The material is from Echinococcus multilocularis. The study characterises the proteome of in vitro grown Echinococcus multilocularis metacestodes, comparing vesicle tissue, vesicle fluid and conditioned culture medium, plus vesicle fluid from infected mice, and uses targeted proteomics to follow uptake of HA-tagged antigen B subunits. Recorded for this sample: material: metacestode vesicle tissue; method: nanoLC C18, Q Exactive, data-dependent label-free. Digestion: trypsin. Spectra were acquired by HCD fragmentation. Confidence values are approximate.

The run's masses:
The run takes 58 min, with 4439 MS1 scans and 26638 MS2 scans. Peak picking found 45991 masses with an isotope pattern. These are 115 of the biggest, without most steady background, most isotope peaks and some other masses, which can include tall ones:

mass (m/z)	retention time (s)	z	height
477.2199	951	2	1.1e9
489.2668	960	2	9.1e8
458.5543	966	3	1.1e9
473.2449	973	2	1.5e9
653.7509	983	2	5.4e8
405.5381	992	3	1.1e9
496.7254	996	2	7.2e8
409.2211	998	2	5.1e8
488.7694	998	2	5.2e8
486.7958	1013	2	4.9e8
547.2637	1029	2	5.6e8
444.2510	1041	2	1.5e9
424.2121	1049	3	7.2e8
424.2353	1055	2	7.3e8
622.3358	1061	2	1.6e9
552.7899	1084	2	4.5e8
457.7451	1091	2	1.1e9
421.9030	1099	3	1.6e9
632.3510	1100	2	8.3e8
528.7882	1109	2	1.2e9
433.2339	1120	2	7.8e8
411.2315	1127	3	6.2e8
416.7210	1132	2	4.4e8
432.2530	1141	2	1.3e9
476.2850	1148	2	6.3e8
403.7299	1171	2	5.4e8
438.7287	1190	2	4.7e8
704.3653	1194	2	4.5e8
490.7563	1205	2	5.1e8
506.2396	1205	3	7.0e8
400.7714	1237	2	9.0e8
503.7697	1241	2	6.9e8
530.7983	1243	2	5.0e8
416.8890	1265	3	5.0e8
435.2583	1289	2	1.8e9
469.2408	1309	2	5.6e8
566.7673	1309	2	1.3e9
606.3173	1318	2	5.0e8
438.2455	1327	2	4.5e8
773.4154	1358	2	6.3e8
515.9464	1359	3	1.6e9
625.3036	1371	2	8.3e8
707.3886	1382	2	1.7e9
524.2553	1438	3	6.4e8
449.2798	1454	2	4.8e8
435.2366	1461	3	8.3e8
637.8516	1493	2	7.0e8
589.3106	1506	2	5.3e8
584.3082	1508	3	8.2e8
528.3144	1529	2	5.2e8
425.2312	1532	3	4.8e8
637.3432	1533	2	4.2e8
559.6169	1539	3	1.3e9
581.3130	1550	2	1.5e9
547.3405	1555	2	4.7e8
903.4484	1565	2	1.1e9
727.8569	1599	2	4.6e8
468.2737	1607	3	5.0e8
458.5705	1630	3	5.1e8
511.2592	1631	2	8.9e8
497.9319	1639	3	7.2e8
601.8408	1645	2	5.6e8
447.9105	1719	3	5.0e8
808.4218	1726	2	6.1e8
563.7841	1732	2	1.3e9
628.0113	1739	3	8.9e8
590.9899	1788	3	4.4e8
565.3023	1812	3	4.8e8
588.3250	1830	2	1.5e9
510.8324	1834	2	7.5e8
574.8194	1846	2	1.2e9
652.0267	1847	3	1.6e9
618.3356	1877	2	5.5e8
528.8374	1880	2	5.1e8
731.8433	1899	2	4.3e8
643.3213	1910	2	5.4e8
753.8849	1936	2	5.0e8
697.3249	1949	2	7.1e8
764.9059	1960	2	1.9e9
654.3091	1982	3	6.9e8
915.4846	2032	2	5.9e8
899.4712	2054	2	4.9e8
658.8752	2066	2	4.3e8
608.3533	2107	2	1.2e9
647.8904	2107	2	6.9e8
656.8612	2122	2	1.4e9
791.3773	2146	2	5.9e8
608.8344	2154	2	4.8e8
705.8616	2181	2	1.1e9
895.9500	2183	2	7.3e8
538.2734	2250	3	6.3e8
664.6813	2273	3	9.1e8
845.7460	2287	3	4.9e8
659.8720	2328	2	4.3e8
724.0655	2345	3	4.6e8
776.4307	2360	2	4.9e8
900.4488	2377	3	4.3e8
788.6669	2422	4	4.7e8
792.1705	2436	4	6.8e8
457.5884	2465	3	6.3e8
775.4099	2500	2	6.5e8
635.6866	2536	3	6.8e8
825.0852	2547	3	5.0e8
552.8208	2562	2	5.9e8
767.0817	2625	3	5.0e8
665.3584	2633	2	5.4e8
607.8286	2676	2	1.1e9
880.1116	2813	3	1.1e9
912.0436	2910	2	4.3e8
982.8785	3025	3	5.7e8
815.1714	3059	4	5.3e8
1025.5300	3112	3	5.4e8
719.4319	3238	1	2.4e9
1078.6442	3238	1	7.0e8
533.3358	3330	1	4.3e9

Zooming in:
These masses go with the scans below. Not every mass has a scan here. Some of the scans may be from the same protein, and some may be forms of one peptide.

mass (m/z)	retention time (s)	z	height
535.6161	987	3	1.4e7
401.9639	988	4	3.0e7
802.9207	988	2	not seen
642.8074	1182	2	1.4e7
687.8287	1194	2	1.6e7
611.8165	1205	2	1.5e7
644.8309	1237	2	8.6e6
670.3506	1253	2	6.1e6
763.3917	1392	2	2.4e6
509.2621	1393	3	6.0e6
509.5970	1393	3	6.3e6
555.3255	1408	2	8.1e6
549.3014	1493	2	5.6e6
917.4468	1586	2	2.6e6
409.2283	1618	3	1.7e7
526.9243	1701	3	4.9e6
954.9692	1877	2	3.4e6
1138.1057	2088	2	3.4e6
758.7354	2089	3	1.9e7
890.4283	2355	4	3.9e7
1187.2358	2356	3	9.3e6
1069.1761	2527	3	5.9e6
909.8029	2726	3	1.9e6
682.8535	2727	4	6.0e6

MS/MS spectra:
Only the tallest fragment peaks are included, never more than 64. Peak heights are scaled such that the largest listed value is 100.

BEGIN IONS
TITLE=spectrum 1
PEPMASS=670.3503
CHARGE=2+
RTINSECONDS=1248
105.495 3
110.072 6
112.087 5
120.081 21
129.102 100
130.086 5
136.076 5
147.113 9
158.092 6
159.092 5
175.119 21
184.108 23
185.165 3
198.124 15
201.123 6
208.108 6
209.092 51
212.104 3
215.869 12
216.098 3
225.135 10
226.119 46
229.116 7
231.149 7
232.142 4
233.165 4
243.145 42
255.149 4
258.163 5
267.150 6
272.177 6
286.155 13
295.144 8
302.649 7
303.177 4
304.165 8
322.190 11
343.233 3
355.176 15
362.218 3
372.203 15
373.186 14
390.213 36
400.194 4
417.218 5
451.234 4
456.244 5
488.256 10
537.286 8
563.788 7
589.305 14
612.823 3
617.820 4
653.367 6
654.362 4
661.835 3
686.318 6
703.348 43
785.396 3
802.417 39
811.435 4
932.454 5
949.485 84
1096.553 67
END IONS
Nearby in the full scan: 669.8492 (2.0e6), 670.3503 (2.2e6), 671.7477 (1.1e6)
Assignments: {"175.119": "y1+", "232.142": "y2+", "303.177": "y3+", "417.218": "y4+", "488.256": "y5+", "589.305": "y6+", "703.348": "y7+", "802.417": "y8+", "949.485": "y9+", "1096.553": "y10+", "612.823": "y11++", "243.145": "b2+", "390.213": "b3+", "537.286": "b4+", "158.092": "y1-NH3+", "400.194": "y4-NH3+", "686.318": "y7-NH3+", "785.396": "y8-NH3+", "932.454": "y9-NH3+", "225.135": "b2-H2O+", "226.119": "b2-NH3+", "372.203": "b3-H2O+", "373.186": "b3-NH3+", "362.218": "a3+", "216.098": "int(NT)", "267.150": "int(FF-CO)", "295.144": "int(FF)", "112.087": "imm R-NH3", "120.081": "imm F"}
Assignment: NKFFVNTANAGR as its M+1 isotope
Reliability: near certain
Protein: Filamin (EmuJ_000859700, A0A068YFL8)

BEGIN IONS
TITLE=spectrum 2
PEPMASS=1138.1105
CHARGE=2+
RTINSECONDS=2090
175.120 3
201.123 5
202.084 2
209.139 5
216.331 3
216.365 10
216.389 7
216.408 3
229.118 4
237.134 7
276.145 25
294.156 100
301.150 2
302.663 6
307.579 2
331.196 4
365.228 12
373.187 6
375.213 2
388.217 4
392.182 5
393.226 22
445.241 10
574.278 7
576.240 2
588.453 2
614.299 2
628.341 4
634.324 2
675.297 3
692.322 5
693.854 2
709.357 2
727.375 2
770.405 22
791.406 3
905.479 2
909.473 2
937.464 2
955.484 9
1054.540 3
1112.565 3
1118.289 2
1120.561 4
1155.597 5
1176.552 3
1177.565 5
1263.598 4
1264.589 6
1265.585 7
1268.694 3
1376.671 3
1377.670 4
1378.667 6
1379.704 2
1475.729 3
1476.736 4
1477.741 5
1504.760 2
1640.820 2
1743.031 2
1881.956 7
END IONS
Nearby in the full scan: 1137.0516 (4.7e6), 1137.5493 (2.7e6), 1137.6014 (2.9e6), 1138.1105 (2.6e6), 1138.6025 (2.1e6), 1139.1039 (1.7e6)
Assignments: {"331.196": "y3+", "388.217": "y4+", "445.241": "y5+", "574.278": "y6+", "770.405": "y8+", "955.484": "y10+", "1054.540": "y11+", "1155.597": "y12+", "1268.694": "y13+", "1881.956": "y19+", "294.156": "b3+", "393.226": "b4+", "634.324": "b7+", "937.464": "y10-H2O+", "1379.704": "y14-NH3+", "276.145": "b3-H2O+", "375.213": "b4-H2O+", "365.228": "a4+", "201.123": "int(TV)", "209.139": "int(VH-CO)", "229.118": "int(VE)", "237.134": "int(VH)", "373.187": "int(PFQ)"}
Assignment: GVHVPGSPFQLTVGQPVEGGPSK as its M+1 isotope
Reliability: very likely
Protein: Filamin (EmuJ_000859700, A0A068YFL8)

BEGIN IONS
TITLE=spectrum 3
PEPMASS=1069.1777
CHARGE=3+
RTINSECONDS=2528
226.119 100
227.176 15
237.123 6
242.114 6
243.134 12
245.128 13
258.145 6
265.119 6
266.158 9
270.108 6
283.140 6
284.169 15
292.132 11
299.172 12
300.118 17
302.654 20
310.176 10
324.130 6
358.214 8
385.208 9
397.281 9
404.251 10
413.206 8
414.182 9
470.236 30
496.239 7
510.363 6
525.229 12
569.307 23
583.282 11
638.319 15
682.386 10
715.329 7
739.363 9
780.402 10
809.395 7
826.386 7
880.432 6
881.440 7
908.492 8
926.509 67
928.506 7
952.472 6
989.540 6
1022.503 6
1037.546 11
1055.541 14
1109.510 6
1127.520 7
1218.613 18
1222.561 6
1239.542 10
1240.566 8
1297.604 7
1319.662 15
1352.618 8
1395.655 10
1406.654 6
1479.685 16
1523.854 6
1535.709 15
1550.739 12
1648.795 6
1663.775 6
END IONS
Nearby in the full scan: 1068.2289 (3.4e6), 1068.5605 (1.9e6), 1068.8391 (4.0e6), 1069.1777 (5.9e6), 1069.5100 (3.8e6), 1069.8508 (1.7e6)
Assignments: {"284.169": "y2+", "470.236": "y4+", "569.307": "y5+", "682.386": "y6+", "926.509": "y8+", "1055.541": "y9+", "1218.613": "y10+", "1319.662": "y11+", "1479.685": "y12+", "1550.739": "y13+", "1395.655": "y26++", "414.182": "b4+", "826.386": "b8+", "908.492": "y8-H2O+", "1037.546": "y9-H2O+", "880.432": "y15-NH3++", "952.472": "y17-NH3++", "242.114": "int(SGP)", "258.145": "int(SGL)", "270.108": "int(GPD)", "300.118": "int(PSD)", "324.130": "int(GEH)", "358.214": "int(PFI)", "413.206": "int(PSDI)", "525.229": "int(PQPSD)"}
Assignment: GMPQPSDITSGPDSGLLAC(+57.02)TYEPFIVGEHK as its M+2 isotope
Reliability: very likely
Protein: Filamin (EmuJ_000859700, A0A068YFL8)

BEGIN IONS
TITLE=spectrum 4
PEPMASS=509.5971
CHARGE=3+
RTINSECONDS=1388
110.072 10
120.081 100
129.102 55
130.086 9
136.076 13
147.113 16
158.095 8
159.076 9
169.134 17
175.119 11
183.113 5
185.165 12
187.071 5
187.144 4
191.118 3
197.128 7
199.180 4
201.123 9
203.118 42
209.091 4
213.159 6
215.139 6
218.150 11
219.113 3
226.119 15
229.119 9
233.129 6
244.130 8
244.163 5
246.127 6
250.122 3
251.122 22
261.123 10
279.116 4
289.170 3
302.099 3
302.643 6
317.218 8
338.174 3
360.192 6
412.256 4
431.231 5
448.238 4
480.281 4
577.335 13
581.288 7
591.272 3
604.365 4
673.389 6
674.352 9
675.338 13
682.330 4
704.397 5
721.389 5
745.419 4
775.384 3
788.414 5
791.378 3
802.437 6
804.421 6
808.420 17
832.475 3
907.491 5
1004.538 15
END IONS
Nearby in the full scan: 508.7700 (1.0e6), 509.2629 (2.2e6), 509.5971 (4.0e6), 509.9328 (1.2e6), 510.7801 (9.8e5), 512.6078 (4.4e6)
Assignments: {"147.113": "y1+", "218.150": "y2+", "317.218": "y3+", "480.281": "y4+", "577.335": "y5+", "289.170": "y5++", "721.389": "y7+", "808.420": "y8+", "907.491": "y9+", "1004.538": "y10+", "279.116": "b2+", "129.102": "y1-H2O+", "130.086": "y1-NH3+", "201.123": "y2-NH3+", "251.122": "a2+", "169.134": "int(PV-CO)", "197.128": "int(PV)", "233.129": "int(PY-CO)", "244.130": "int(DK)", "261.123": "int(PY)", "360.192": "int(PYV)", "412.256": "int(KPVS)", "431.231": "int(PYVA)", "120.081": "imm F", "136.076": "imm Y"}
Assignment: FMDKPVSGSPYVAK as its M+1 isotope
Reliability: near certain
Protein: Filamin (EmuJ_000859700, A0A068YFL8)

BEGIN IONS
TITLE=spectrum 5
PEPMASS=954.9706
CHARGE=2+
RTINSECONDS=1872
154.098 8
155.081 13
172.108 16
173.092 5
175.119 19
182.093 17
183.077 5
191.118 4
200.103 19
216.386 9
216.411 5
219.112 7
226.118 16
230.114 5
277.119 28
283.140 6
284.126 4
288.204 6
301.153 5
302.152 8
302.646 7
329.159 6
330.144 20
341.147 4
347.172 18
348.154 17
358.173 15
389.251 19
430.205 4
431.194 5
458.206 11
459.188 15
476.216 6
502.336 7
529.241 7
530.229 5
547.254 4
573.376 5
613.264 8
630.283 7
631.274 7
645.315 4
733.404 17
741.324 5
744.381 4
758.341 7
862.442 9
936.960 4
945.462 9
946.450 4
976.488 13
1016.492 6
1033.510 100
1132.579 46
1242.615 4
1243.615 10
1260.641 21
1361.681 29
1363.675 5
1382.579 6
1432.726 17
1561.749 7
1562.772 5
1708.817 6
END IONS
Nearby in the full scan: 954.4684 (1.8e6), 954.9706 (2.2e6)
Assignments: {"175.119": "y1+", "288.204": "y2+", "389.251": "y3+", "502.336": "y4+", "573.376": "y5+", "733.404": "y6+", "862.442": "y7+", "976.488": "y8+", "1033.510": "y9+", "1132.579": "y10+", "1260.641": "y11+", "1361.681": "y12+", "1432.726": "y13+", "1561.749": "y14+", "1708.817": "y15+", "200.103": "b2+", "347.172": "b3+", "476.216": "b4+", "547.254": "b5+", "1016.492": "y9-NH3+", "1242.615": "y11-H2O+", "1243.615": "y11-NH3+", "182.093": "b2-H2O+", "183.077": "b2-NH3+", "329.159": "b3-H2O+", "330.144": "b3-NH3+", "458.206": "b4-H2O+", "459.188": "b4-NH3+", "529.241": "b5-H2O+", "530.229": "b5-NH3+", "630.283": "b6-H2O+", "631.274": "b6-NH3+", "758.341": "b7-H2O+", "172.108": "a2+", "945.462": "precursor-H2O++", "155.081": "int(AT-H2O)", "173.092": "int(AT)", "191.118": "int(AF-CO)", "219.112": "int(AF)", "230.114": "int(TQ)", "277.119": "int(FE)", "283.140": "int(ATQ-H2O)", "301.153": "int(ATQ)", "348.154": "int(AFE)"}
Assignment: QAFEATQVGNEC(+57.02)ALTIR as its M+1 isotope
Reliability: near certain
Protein: Filamin (EmuJ_000859700, A0A068YFL8)

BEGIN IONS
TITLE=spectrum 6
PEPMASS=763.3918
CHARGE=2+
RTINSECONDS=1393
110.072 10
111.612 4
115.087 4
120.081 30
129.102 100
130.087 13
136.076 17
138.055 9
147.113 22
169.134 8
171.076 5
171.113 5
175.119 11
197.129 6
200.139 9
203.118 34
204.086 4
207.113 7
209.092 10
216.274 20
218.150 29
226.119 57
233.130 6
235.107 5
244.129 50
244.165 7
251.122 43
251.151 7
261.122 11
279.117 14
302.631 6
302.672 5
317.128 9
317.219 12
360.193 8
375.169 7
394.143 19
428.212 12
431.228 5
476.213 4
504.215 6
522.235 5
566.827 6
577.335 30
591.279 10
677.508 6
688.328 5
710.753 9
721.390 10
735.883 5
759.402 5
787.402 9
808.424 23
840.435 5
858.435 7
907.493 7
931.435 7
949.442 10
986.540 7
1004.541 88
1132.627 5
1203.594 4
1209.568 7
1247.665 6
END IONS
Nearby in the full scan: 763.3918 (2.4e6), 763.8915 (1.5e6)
Assignments: {"147.113": "y1+", "218.150": "y2+", "317.219": "y3+", "577.335": "y5+", "721.390": "y7+", "808.424": "y8+", "907.493": "y9+", "1004.541": "y10+", "1132.627": "y11+", "566.827": "y11++", "1247.665": "y12+", "279.117": "b2+", "394.143": "b3+", "522.235": "b4+", "949.442": "b9+", "1209.568": "b11+", "129.102": "y1-H2O+", "130.087": "y1-NH3+", "200.139": "y2-H2O+", "986.540": "y10-H2O+", "931.435": "b9-H2O+", "251.122": "a2+", "169.134": "int(PV-CO)", "171.113": "int(VA)", "197.129": "int(PV)", "233.130": "int(PY-CO)", "244.129": "int(DK)", "261.122": "int(PY)", "360.193": "int(PYV)", "375.169": "int(MDK)", "428.212": "int(PVSGS)", "431.228": "int(PYVA)", "120.081": "imm F", "136.076": "imm Y"}
Assignment: FMDKPVSGSPYVAK
Reliability: near certain
Protein: Filamin (EmuJ_000859700, A0A068YFL8)

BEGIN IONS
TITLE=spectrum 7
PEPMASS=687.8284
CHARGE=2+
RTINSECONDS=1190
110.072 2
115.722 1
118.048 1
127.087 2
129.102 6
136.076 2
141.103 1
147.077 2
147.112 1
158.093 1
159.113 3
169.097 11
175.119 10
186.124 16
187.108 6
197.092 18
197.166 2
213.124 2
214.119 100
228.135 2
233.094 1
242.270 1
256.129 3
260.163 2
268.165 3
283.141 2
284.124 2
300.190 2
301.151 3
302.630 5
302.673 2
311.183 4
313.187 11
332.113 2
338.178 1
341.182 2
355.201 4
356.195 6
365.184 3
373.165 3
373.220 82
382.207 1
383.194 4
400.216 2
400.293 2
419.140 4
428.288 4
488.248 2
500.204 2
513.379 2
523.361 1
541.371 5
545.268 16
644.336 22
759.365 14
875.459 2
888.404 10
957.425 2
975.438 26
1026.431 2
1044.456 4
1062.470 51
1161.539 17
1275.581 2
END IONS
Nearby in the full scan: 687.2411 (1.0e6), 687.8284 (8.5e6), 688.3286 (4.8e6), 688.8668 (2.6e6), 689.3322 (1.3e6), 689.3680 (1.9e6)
Assignments: {"175.119": "y1+", "373.220": "y3+", "488.248": "y4+", "545.268": "y5+", "644.336": "y6+", "759.365": "y7+", "888.404": "y8+", "975.438": "y9+", "1062.470": "y10+", "1161.539": "y11+", "1275.581": "y12+", "214.119": "b2+", "313.187": "b3+", "400.216": "b4+", "158.093": "y1-NH3+", "356.195": "y3-NH3+", "957.425": "y9-H2O+", "1044.456": "y10-H2O+", "197.092": "b2-NH3+", "382.207": "b4-H2O+", "383.194": "b4-NH3+", "186.124": "a2+", "159.113": "int(VS-CO)", "169.097": "int(VS-H2O)", "187.108": "int(VS)", "283.141": "int(NVS-H2O)", "301.151": "int(NVS)", "419.140": "int(SSED)"}
Assignment: VNVSSEDVGDPTR
Reliability: near certain
Protein: Filamin (EmuJ_000859700, A0A068YFL8)

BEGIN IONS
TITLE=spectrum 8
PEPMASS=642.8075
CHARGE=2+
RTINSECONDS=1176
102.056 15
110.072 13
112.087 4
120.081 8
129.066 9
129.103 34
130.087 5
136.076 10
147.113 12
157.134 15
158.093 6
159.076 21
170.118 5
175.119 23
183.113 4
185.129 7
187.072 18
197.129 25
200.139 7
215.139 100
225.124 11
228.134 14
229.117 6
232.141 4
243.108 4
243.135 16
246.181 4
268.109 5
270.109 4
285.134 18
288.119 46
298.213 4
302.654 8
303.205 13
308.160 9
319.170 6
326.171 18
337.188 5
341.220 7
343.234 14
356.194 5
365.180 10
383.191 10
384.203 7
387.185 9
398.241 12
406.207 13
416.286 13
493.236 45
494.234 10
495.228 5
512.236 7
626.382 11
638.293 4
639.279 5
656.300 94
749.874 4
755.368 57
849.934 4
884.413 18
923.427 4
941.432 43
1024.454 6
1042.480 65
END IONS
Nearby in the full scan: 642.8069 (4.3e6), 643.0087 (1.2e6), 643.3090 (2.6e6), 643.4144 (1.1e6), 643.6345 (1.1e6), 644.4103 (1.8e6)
Assignments: {"175.119": "y1+", "232.141": "y2+", "319.170": "y3+", "406.207": "y4+", "493.236": "y5+", "656.300": "y6+", "755.368": "y7+", "884.413": "y8+", "941.432": "y9+", "1042.480": "y10+", "243.135": "b2+", "158.093": "y1-NH3+", "638.293": "y6-H2O+", "639.279": "y6-NH3+", "923.427": "y9-H2O+", "225.124": "b2-H2O+", "326.171": "b3-H2O+", "383.191": "b4-H2O+", "512.236": "b5-H2O+", "102.056": "a1+", "215.139": "a2+", "159.076": "int(TG)", "187.072": "int(GE)", "229.117": "int(EV)", "270.109": "int(TGE-H2O)", "288.119": "int(TGE)", "387.185": "int(TGEV)", "112.087": "imm R-NH3", "136.076": "imm Y"}
Assignment: EITGEVYSSSGR
Reliability: near certain
Protein: Filamin (EmuJ_000859700, A0A068YFL8)

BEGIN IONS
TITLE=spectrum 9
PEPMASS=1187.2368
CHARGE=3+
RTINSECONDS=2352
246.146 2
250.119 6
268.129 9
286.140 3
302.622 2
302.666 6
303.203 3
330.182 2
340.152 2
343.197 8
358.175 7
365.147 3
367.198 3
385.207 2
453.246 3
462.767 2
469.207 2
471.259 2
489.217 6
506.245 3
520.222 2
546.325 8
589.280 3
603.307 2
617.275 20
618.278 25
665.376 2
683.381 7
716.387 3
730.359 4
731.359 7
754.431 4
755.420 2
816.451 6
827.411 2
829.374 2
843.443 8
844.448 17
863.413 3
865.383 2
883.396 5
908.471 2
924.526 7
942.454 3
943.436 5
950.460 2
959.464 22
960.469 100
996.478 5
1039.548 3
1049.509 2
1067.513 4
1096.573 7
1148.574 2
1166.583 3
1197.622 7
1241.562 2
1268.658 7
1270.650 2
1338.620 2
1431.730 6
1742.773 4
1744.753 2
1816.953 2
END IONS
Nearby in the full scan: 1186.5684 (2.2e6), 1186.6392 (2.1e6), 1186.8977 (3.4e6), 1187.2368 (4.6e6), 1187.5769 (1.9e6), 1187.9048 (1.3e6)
Assignments: {"303.203": "y3+", "546.325": "y6+", "683.381": "y7+", "924.526": "y10+", "462.767": "y10++", "1039.548": "y11+", "1096.573": "y12+", "1197.622": "y13+", "1268.658": "y14+", "1431.730": "y15+", "908.471": "y19++", "883.396": "b8+", "996.478": "b9+", "1067.513": "b10+", "1166.583": "b11+", "1338.620": "b13+", "1742.773": "b17+", "665.376": "y7-H2O+", "340.152": "b3-H2O+", "865.383": "b8-H2O+", "1049.509": "b10-H2O+", "1148.574": "b11-H2O+", "603.307": "b12-H2O++", "286.140": "int(IDG)", "343.197": "int(SVGV)", "385.207": "int(PSTV)"}
Assignment: EIDGSPFHIAVGDSMADPSTVYATGDGLAHGSVGVK as its M+2 isotope
Reliability: very likely
Protein: Filamin (EmuJ_000859700, A0A068YFL8)

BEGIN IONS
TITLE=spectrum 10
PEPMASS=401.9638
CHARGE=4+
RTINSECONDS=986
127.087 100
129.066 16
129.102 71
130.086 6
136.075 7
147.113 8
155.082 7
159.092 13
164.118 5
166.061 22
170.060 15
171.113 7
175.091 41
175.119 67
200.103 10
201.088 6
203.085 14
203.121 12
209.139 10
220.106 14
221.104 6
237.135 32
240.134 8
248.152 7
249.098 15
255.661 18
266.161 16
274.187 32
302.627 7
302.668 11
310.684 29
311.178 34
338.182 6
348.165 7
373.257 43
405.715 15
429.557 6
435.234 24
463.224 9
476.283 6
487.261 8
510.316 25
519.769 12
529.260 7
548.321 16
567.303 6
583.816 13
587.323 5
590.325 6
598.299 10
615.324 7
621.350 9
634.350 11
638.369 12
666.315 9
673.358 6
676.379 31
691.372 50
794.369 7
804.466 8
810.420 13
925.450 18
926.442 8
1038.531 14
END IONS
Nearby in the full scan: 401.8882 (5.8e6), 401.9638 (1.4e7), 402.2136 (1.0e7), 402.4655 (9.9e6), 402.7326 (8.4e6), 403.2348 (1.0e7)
Assignments: {"175.119": "y1+", "274.187": "y2+", "373.257": "y3+", "510.316": "y4+", "255.661": "y4++", "638.369": "y5+", "810.420": "y7+", "405.715": "y7++", "925.450": "y8+", "463.224": "y8++", "1038.531": "y9+", "519.769": "y9++", "583.816": "y10++", "435.234": "y11+++", "203.085": "b2+", "220.106": "b4++", "567.303": "b5+", "621.350": "y5-NH3+", "311.178": "y5-NH3++", "175.091": "a2+"}
Assignment: AMVHKLDGDQHVVR
Reliability: near certain
Protein: Filamin (EmuJ_000859700, A0A068YFL8)

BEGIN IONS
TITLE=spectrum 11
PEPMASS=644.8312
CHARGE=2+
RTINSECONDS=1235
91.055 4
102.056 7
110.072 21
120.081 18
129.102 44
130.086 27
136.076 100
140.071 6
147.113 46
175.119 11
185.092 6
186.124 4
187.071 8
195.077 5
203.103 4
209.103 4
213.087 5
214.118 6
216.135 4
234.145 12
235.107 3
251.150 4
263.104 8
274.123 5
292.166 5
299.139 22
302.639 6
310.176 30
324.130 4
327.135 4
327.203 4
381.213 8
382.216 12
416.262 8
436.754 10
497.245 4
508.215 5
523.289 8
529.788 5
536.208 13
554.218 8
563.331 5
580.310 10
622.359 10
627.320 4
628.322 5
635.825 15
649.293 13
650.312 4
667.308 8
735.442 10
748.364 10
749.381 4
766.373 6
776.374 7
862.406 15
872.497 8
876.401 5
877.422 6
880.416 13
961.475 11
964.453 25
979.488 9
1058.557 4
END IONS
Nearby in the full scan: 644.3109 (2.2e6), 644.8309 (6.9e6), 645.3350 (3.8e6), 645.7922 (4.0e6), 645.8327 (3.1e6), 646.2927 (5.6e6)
Assignments: {"147.113": "y1+", "310.176": "y2+", "523.289": "y4+", "622.359": "y5+", "735.442": "y6+", "872.497": "y7+", "436.754": "y7++", "1058.557": "y9+", "529.788": "y9++", "580.310": "y10++", "554.218": "b5+", "667.308": "b6+", "766.373": "b7+", "880.416": "b8+", "979.488": "b9+", "129.102": "y1-H2O+", "130.086": "y1-NH3+", "292.166": "y2-H2O+", "213.087": "b2-H2O+", "536.208": "b5-H2O+", "649.293": "b6-H2O+", "748.364": "b7-H2O+", "862.406": "b8-H2O+", "961.475": "b9-H2O+", "102.056": "a1+", "203.103": "a2+", "635.825": "precursor-H2O++", "186.124": "int(VN-CO)", "187.071": "int(GE)", "214.118": "int(VN)", "251.150": "int(HL)", "324.130": "int(GEH)", "327.203": "int(LVN)", "110.072": "imm H", "136.076": "imm Y"}
Assignment: ETGEHLVNVYK
Reliability: near certain
Protein: Filamin (EmuJ_000859700, A0A068YFL8)

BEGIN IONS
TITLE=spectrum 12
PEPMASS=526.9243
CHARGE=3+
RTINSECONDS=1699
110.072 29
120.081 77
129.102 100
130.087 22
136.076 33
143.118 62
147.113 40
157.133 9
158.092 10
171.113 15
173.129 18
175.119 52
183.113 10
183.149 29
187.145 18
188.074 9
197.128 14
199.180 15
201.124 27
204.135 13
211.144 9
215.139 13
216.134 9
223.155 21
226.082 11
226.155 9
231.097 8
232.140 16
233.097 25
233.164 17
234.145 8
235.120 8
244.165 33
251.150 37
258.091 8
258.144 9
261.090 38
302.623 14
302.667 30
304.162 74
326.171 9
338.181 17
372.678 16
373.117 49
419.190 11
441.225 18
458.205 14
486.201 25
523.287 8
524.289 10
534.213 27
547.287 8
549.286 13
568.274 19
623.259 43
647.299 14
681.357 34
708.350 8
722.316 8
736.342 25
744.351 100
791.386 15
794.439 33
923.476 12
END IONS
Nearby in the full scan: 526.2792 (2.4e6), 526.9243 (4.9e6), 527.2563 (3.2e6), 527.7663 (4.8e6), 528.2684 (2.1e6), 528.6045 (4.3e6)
Assignments: {"175.119": "y1+", "304.162": "y2+", "419.190": "y3+", "534.213": "y4+", "647.299": "y5+", "744.351": "y6+", "372.678": "y6++", "251.150": "b2+", "623.259": "b5+", "736.342": "b6+", "158.092": "y1-NH3+", "223.155": "a2+", "708.350": "a6+", "326.171": "int(PID)", "373.117": "int(PC(+57.02)D)", "486.201": "int(IPC(+57.02)D)", "110.072": "imm H"}
Assignment: HIPC(+57.02)DIVPIDDER
Reliability: near certain
Protein: Filamin (EmuJ_000859700, A0A068YFL8)

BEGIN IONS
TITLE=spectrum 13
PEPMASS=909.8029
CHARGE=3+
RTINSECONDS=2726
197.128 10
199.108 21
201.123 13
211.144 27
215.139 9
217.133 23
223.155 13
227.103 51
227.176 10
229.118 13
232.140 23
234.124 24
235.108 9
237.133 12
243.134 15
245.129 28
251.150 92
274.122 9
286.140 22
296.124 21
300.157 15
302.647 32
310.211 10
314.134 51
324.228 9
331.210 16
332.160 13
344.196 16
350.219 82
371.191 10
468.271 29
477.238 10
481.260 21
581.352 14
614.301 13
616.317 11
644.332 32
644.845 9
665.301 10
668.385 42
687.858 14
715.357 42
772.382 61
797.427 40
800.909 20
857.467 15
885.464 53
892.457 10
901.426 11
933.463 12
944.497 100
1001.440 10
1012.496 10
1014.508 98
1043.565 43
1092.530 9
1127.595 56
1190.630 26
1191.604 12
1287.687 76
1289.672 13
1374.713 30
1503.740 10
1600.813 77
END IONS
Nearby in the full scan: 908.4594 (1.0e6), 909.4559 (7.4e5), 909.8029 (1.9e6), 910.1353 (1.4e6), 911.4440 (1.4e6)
Assignments: {"232.140": "y2+", "331.210": "y3+", "468.271": "y4+", "581.352": "y5+", "668.385": "y6+", "797.427": "y7+", "944.497": "y8+", "1043.565": "y9+", "1190.630": "y10+", "1287.687": "y11+", "1374.713": "y12+", "687.858": "y12++", "1600.813": "y14+", "800.909": "y14++", "251.150": "b2+", "350.219": "b3+", "481.260": "b4+", "715.357": "b6+", "772.382": "b7+", "885.464": "b8+", "1014.508": "b9+", "1127.595": "b10+", "892.457": "b16++", "223.155": "a2+", "857.467": "a8+", "199.108": "int(PE-CO)", "201.123": "int(SL)", "211.144": "int(IP)", "215.139": "int(IE-CO)", "217.133": "int(PF-CO)", "227.103": "int(PE)", "235.108": "int(YA)", "237.133": "int(HV)", "243.134": "int(IE)", "245.129": "int(PF)", "296.124": "int(PES-H2O)", "300.157": "int(GIE)", "314.134": "int(PES)", "332.160": "int(SPF)", "344.196": "int(PFV)", "371.191": "int(AGIE)", "477.238": "int(FESL)"}
Assignment: IHVMYAGIEIPESPFVFESLHVGR
Reliability: near certain
Protein: Filamin (EmuJ_000859700, A0A068YFL8)

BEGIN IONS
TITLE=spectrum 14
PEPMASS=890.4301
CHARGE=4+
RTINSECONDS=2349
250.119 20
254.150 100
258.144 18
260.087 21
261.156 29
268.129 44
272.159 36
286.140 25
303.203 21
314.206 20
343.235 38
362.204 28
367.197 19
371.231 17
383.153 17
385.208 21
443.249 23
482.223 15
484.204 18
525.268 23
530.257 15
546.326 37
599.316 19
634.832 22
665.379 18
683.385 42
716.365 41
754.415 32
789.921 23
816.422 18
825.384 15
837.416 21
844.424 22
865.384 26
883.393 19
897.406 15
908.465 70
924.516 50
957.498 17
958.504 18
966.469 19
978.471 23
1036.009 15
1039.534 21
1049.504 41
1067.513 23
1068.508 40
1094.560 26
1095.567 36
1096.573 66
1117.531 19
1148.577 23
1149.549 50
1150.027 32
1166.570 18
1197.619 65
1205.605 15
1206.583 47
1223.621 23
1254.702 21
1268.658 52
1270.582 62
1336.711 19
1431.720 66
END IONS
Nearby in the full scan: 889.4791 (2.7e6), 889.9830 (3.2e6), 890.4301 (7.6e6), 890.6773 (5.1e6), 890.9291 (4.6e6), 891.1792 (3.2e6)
Assignments: {"303.203": "y3+", "546.326": "y6+", "683.385": "y7+", "754.415": "y8+", "924.516": "y10+", "1096.573": "y12+", "1197.619": "y13+", "599.316": "y13++", "1268.658": "y14+", "634.832": "y14++", "1431.720": "y15+", "716.365": "y15++", "816.422": "y17++", "908.465": "y19++", "883.393": "b8+", "1067.513": "b10+", "665.379": "y7-H2O+", "484.204": "b5-H2O+", "865.384": "b8-H2O+", "978.471": "b9-H2O+", "1049.504": "b10-H2O+", "1148.577": "b11-H2O+", "1205.605": "b12-H2O+", "260.087": "int(DGS)", "286.140": "int(IDG)", "385.208": "int(PSTV)", "1068.508": "b10+ 13C"}
Assignment: EIDGSPFHIAVGDSMADPSTVYATGDGLAHGSVGVK as its M+1 isotope
Reliability: very likely
Protein: Filamin (EmuJ_000859700, A0A068YFL8)

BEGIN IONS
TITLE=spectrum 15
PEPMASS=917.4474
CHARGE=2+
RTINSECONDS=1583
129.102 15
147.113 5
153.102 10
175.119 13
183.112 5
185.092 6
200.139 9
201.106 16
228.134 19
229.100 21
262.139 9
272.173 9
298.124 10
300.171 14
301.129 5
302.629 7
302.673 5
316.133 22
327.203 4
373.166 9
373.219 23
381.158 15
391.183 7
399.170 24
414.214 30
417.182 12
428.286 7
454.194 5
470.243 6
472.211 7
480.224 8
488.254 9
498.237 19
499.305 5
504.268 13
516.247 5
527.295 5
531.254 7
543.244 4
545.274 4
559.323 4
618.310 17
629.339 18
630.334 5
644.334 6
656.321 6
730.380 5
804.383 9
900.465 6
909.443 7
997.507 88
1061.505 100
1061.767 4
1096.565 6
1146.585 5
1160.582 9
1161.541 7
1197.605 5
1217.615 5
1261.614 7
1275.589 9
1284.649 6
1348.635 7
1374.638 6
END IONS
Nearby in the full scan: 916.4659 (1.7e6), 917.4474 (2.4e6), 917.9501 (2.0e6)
Against scan 7, the neutral mass is about 459.24 Da heavier. Recurring here: that scan's y1+, y3+, y4+, y5+, y6+, y11+ and y12+.
Assignments: {"175.119": "y1+", "373.219": "y3+", "488.254": "y4+", "545.274": "y5+", "644.334": "y6+", "1161.541": "y11+", "1275.589": "y12+", "1374.638": "y13+", "185.092": "b2+", "559.323": "b5+", "470.243": "y4-H2O+"}
Assignment: SPFKVNVSSEDVGDPTR
Reliability: very likely
Protein: Filamin (EmuJ_000859700, A0A068YFL8)
Looks chimeric with: SGIPMSTVPSM(+15.99)TPGTAQR (2+), giving y6+ 629.339, y7+ 730.380, y10+ 1061.505, y12+ 1261.614

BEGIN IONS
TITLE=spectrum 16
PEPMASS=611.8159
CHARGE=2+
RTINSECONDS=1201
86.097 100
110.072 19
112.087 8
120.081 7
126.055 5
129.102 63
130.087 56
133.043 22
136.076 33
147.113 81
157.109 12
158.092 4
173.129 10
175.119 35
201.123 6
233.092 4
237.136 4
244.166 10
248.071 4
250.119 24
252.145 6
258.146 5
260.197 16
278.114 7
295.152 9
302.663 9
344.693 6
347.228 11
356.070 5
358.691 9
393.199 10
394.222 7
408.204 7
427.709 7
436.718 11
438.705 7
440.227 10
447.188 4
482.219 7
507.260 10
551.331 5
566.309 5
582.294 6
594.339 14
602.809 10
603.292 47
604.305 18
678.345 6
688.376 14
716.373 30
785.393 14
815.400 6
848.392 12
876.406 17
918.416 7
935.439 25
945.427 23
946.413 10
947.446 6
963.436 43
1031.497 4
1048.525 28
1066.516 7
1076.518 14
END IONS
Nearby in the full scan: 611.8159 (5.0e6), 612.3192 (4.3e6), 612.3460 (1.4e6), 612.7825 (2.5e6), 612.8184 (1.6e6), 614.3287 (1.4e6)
Assignments: {"147.113": "y1+", "260.197": "y2+", "347.228": "y3+", "507.260": "y4+", "1066.516": "y9+", "440.227": "b4+", "603.292": "b5+", "716.373": "b6+", "358.691": "b6++", "876.406": "b7+", "438.705": "b7++", "963.436": "b8+", "482.219": "b8++", "1076.518": "b9+", "129.102": "y1-H2O+", "130.087": "y1-NH3+", "1048.525": "y9-H2O+", "237.136": "b2-NH3+", "945.427": "b8-H2O+", "946.413": "b8-NH3+", "688.376": "a6+", "935.439": "a8+", "602.809": "precursor-H2O++", "173.129": "int(SI-CO)", "201.123": "int(SI)", "248.071": "int(C(+57.02)S)", "447.188": "int(PGEY)", "86.097": "imm L/I", "112.087": "imm R-NH3", "133.043": "imm C(cam)", "136.076": "imm Y"}
Assignment: RPGEYIC(+57.02)SIK
Reliability: near certain
Protein: Filamin (EmuJ_000859700, A0A068YFL8)

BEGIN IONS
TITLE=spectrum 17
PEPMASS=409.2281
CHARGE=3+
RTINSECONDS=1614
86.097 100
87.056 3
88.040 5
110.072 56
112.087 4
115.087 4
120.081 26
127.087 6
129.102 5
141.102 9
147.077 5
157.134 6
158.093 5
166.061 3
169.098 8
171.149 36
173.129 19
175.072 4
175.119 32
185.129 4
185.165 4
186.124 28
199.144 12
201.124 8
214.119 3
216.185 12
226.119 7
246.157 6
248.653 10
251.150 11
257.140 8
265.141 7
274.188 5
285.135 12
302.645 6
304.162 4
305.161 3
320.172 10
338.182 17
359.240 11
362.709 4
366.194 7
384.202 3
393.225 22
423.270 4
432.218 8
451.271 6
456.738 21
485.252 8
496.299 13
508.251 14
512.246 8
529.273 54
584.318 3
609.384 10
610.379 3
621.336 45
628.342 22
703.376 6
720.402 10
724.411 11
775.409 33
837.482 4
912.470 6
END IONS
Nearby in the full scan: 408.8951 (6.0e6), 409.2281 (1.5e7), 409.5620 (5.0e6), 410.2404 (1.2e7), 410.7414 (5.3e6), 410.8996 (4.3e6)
Assignments: {"175.119": "y1+", "304.162": "y2+", "432.218": "y3+", "529.273": "y4+", "265.141": "y4++", "628.342": "y5+", "775.409": "y6+", "912.470": "y7+", "456.738": "y7++", "201.124": "b2+", "451.271": "b4+", "158.093": "y1-NH3+", "512.246": "y4-NH3+", "173.129": "a2+", "423.270": "a4+", "226.119": "int(PQ)", "251.150": "int(IH)", "257.140": "int(HF-CO)", "285.135": "int(HF)", "320.172": "int(SIH-H2O)", "338.182": "int(SIH)", "384.202": "int(HFV)", "485.252": "int(SIHF)", "86.097": "imm L/I", "110.072": "imm H", "112.087": "imm R-NH3", "120.081": "imm F"}
Assignment: ISIHFVPQER
Reliability: near certain
Protein: Filamin (EmuJ_000859700, A0A068YFL8)

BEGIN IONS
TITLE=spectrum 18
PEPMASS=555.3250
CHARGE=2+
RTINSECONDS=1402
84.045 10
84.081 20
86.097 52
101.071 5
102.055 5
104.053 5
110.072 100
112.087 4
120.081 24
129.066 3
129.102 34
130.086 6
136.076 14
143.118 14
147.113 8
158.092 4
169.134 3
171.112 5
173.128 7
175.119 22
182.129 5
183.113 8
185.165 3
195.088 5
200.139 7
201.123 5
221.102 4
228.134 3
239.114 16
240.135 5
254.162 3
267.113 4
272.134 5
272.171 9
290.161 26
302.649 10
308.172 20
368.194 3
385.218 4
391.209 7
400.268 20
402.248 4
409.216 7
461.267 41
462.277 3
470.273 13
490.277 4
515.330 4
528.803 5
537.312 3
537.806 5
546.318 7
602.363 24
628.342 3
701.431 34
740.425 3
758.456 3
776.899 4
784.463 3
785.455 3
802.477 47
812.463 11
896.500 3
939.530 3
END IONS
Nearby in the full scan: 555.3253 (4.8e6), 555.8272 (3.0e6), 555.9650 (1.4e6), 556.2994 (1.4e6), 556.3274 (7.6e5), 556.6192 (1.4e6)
Assignments: {"175.119": "y1+", "402.248": "y3+", "515.330": "y4+", "602.363": "y5+", "701.431": "y6+", "802.477": "y7+", "939.530": "y8+", "470.273": "y8++", "171.112": "b2+", "308.172": "b3+", "409.216": "b4+", "158.092": "y1-NH3+", "272.134": "y2-NH3+", "385.218": "y3-NH3+", "784.463": "y7-H2O+", "785.455": "y7-NH3+", "461.267": "y8-H2O++", "290.161": "b3-H2O+", "391.209": "b4-H2O+", "490.277": "b5-H2O+", "143.118": "a2+", "546.318": "precursor-H2O++", "173.128": "int(TV-CO)", "183.113": "int(TV-H2O)", "200.139": "int(LN-CO)", "201.123": "int(TV)", "221.102": "int(HT-H2O)", "228.134": "int(LN)", "239.114": "int(HT)", "86.097": "imm L/I", "110.072": "imm H", "112.087": "imm R-NH3"}
Assignment: GIHTVSILNR
Reliability: near certain
Protein: Filamin (EmuJ_000859700, A0A068YFL8)

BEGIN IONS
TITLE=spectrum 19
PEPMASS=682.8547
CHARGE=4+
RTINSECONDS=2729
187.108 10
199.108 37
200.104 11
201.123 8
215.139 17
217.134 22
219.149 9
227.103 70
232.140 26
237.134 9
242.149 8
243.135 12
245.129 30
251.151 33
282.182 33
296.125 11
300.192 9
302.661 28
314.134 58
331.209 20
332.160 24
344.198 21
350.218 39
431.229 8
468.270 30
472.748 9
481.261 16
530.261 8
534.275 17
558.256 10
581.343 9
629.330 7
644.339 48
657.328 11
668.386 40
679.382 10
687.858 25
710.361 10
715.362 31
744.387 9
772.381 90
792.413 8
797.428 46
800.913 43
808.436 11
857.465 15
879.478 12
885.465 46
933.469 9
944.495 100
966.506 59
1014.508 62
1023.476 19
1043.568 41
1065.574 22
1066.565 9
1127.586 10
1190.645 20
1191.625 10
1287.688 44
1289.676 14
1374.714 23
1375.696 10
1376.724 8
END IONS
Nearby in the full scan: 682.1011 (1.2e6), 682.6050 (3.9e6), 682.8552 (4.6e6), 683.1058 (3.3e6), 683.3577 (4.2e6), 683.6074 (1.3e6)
Assignments: {"232.140": "y2+", "331.209": "y3+", "468.270": "y4+", "581.343": "y5+", "668.386": "y6+", "797.428": "y7+", "944.495": "y8+", "472.748": "y8++", "1043.568": "y9+", "1190.645": "y10+", "1287.688": "y11+", "644.339": "y11++", "1374.714": "y12+", "687.858": "y12++", "800.913": "y14++", "534.275": "y14+++", "857.465": "y15++", "251.151": "b2+", "350.218": "b3+", "481.261": "b4+", "715.362": "b6+", "772.381": "b7+", "885.465": "b8+", "1014.508": "b9+", "1127.586": "b10+", "744.387": "a7+", "199.108": "int(PE-CO)", "201.123": "int(SL)", "215.139": "int(IE-CO)", "217.134": "int(PF-CO)", "227.103": "int(PE)", "237.134": "int(HV)", "242.149": "int(AGI)", "243.135": "int(IE)", "245.129": "int(PF)", "296.125": "int(PES-H2O)", "314.134": "int(PES)", "332.160": "int(SPF)", "344.198": "int(PFV)", "431.229": "int(SPFV)", "558.256": "int(PESPF)", "657.328": "int(PESPFV)"}
Assignment: IHVMYAGIEIPESPFVFESLHVGR as its M+1 isotope
Reliability: near certain
Protein: Filamin (EmuJ_000859700, A0A068YFL8)

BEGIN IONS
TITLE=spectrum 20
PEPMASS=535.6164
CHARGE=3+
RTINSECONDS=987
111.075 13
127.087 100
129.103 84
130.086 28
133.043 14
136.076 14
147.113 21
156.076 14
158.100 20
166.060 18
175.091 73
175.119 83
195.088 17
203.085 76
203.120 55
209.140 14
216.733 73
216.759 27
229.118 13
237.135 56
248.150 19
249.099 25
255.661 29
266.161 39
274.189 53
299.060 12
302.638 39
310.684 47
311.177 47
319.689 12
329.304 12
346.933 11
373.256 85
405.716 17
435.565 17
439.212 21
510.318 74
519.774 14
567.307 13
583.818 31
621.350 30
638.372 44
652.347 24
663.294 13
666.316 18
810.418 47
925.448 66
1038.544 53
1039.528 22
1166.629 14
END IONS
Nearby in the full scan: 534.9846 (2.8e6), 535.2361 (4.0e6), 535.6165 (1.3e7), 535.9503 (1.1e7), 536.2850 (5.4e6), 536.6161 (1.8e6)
The same neutral mass as scan 10, in a different charge state and at about the same time. The peaks in common include scan 10's y4++, y5+, y7+, y7++, y8+, y9+, y9++ and y10++.
Assignments: {"175.119": "y1+", "274.189": "y2+", "373.256": "y3+", "510.318": "y4+", "255.661": "y4++", "638.372": "y5+", "319.689": "y5++", "810.418": "y7+", "405.716": "y7++", "925.448": "y8+", "1038.544": "y9+", "519.774": "y9++", "1166.629": "y10+", "583.818": "y10++", "652.347": "y11++", "203.085": "b2+", "439.212": "b4+", "567.307": "b5+", "621.350": "y5-NH3+", "311.177": "y5-NH3++", "175.091": "a2+", "209.140": "int(VH-CO)", "229.118": "int(LD)", "237.135": "int(VH)", "266.161": "int(HK)"}
Assignment: AMVHKLDGDQHVVR
Reliability: near certain
Protein: Filamin (EmuJ_000859700, A0A068YFL8)

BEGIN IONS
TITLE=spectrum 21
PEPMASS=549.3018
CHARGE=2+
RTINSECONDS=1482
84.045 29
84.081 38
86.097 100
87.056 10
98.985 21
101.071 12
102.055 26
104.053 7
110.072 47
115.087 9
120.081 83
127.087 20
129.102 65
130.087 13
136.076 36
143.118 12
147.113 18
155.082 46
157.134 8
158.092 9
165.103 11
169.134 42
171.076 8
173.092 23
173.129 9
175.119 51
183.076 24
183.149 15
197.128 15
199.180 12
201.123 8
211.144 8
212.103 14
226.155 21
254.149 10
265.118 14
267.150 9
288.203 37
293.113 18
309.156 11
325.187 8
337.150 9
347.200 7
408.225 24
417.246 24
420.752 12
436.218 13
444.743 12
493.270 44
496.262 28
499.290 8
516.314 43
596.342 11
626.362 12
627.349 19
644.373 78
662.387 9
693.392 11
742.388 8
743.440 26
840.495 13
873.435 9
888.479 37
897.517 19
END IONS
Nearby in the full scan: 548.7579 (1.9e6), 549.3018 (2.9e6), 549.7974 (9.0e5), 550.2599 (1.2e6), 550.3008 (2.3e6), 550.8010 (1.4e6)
Assignments: {"175.119": "y1+", "288.203": "y2+", "417.246": "y3+", "516.314": "y4+", "644.373": "y5+", "743.440": "y6+", "840.495": "y7+", "420.752": "y7++", "897.517": "y8+", "158.092": "y1-NH3+", "499.290": "y4-NH3+", "626.362": "y5-H2O+", "627.349": "y5-NH3+", "183.076": "b2-H2O+", "337.150": "b4-H2O+", "436.218": "b5-H2O+", "102.055": "a1+", "173.092": "a2+", "254.149": "int(GPV)", "325.187": "int(PVQ)", "84.045": "imm E-H2O", "86.097": "imm L/I", "101.071": "imm Q"}
Assignment: EAGPVQVELR
Reliability: near certain
Protein: Filamin (EmuJ_000859700, A0A068YFL8)

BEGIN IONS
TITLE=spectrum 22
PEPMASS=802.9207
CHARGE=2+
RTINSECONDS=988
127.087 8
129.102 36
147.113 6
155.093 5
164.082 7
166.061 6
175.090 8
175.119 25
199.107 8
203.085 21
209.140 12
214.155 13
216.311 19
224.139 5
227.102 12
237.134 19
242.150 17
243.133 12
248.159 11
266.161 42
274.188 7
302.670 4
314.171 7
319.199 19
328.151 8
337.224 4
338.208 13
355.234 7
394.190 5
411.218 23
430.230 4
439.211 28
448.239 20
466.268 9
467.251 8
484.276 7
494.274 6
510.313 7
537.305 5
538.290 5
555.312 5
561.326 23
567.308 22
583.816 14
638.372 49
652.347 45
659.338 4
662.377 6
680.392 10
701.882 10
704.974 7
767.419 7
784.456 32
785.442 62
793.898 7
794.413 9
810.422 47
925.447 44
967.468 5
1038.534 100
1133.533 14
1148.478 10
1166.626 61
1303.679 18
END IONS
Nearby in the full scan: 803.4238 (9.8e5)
The same neutral mass as scan 20, at another charge and at about the same time. Shared peaks include that scan's y4+, y5+, y7+, y8+, y9+, y10+, y10++ and y11++.
Assignments: {"175.119": "y1+", "274.188": "y2+", "510.313": "y4+", "638.372": "y5+", "810.422": "y7+", "925.447": "y8+", "1038.534": "y9+", "1166.626": "y10+", "583.816": "y10++", "1303.679": "y11+", "652.347": "y11++", "701.882": "y12++", "203.085": "b2+", "439.211": "b4+", "567.308": "b5+", "680.392": "b6+", "967.468": "b9+", "662.377": "b6-H2O+", "175.090": "a2+", "411.218": "a4+", "794.413": "precursor-NH3++", "209.140": "int(VH-CO)", "237.134": "int(VH)", "266.161": "int(HK)", "494.274": "int(HKLD)"}
Assignment: AMVHKLDGDQHVVR
Reliability: near certain
Protein: Filamin (EmuJ_000859700, A0A068YFL8)

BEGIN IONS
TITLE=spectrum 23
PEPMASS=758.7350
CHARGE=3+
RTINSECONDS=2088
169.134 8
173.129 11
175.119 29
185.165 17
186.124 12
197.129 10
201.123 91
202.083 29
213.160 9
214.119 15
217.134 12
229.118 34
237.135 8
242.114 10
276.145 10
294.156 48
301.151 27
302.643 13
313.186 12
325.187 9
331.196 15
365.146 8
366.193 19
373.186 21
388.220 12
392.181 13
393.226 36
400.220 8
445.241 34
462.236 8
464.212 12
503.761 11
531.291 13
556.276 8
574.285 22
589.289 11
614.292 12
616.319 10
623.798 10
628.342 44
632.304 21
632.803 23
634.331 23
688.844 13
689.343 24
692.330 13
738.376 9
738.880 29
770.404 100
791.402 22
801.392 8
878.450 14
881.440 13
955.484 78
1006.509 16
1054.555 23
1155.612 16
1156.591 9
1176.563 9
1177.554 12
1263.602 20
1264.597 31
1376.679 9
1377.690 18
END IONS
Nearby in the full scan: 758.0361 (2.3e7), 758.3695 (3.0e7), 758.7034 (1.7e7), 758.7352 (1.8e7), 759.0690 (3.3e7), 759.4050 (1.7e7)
Assignments: {"331.196": "y3+", "388.220": "y4+", "445.241": "y5+", "574.285": "y6+", "770.404": "y8+", "955.484": "y10+", "1054.555": "y11+", "1155.612": "y12+", "294.156": "b3+", "393.226": "b4+", "634.331": "b7+", "366.193": "b8++", "878.450": "b9+", "1006.509": "b10+", "503.761": "b10++", "313.186": "y3-H2O+", "214.119": "y5-H2O++", "556.276": "y6-H2O+", "881.440": "y9-NH3+", "276.145": "b3-H2O+", "616.319": "b7-H2O+", "169.134": "int(VP-CO)", "173.129": "int(TV-CO)", "197.129": "int(VP)", "201.123": "int(TV)", "229.118": "int(VE)", "237.135": "int(VH)", "242.114": "int(PGS)", "325.187": "int(QPV)", "373.186": "int(PFQ)", "614.292": "int(PGSPFQ)"}
Assignment: GVHVPGSPFQLTVGQPVEGGPSK
Reliability: near certain
Protein: Filamin (EmuJ_000859700, A0A068YFL8)

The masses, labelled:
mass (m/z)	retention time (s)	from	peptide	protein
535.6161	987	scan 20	AMVHKLDGDQHVVR	Filamin (A0A068YFL8)
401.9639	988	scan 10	AMVHKLDGDQHVVR	Filamin (A0A068YFL8)
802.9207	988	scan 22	AMVHKLDGDQHVVR	Filamin (A0A068YFL8)
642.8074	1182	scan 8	EITGEVYSSSGR	Filamin (A0A068YFL8)
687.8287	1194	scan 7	VNVSSEDVGDPTR	Filamin (A0A068YFL8)
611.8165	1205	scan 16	RPGEYIC(+57.02)SIK	Filamin (A0A068YFL8)
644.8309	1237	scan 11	ETGEHLVNVYK	Filamin (A0A068YFL8)
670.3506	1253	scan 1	NKFFVNTANAGR as its M+1 isotope	Filamin (A0A068YFL8)
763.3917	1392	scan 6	FMDKPVSGSPYVAK	Filamin (A0A068YFL8)
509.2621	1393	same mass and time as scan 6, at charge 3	FMDKPVSGSPYVAK	Filamin (A0A068YFL8)
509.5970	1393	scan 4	FMDKPVSGSPYVAK as its M+1 isotope	Filamin (A0A068YFL8)
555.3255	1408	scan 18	GIHTVSILNR	Filamin (A0A068YFL8)
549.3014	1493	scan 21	EAGPVQVELR	Filamin (A0A068YFL8)
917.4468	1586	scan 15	SPFKVNVSSEDVGDPTR	Filamin (A0A068YFL8)
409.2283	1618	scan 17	ISIHFVPQER	Filamin (A0A068YFL8)
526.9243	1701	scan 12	HIPC(+57.02)DIVPIDDER	Filamin (A0A068YFL8)
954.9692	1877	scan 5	QAFEATQVGNEC(+57.02)ALTIR as its M+1 isotope	Filamin (A0A068YFL8)
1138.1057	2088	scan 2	GVHVPGSPFQLTVGQPVEGGPSK as its M+1 isotope	Filamin (A0A068YFL8)
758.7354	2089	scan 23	GVHVPGSPFQLTVGQPVEGGPSK	Filamin (A0A068YFL8)
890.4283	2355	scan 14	EIDGSPFHIAVGDSMADPSTVYATGDGLAHGSVGVK as its M+1 isotope	Filamin (A0A068YFL8)
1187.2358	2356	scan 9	EIDGSPFHIAVGDSMADPSTVYATGDGLAHGSVGVK as its M+2 isotope	Filamin (A0A068YFL8)
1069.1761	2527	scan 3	GMPQPSDITSGPDSGLLAC(+57.02)TYEPFIVGEHK as its M+2 isotope	Filamin (A0A068YFL8)
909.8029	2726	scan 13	IHVMYAGIEIPESPFVFESLHVGR	Filamin (A0A068YFL8)
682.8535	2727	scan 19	IHVMYAGIEIPESPFVFESLHVGR as its M+1 isotope	Filamin (A0A068YFL8)

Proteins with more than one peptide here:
- Scans 1, 2, 3, 4, 5, 6, 7, 8, 9, 10, 11, 12, 13, 14, 15, 16, 17, 18, 19, 20, 21, 22 and 23: 17 peptides of Filamin (EmuJ_000859700, A0A068YFL8). These scans cover residues 1230-1283, 1352-1361, 1550-1563, 1626-1636, 1644-1660, 1762-1778, 1785-1852, 1913-1922, 2001-2014 and 2046-2093 of its 2346 residues.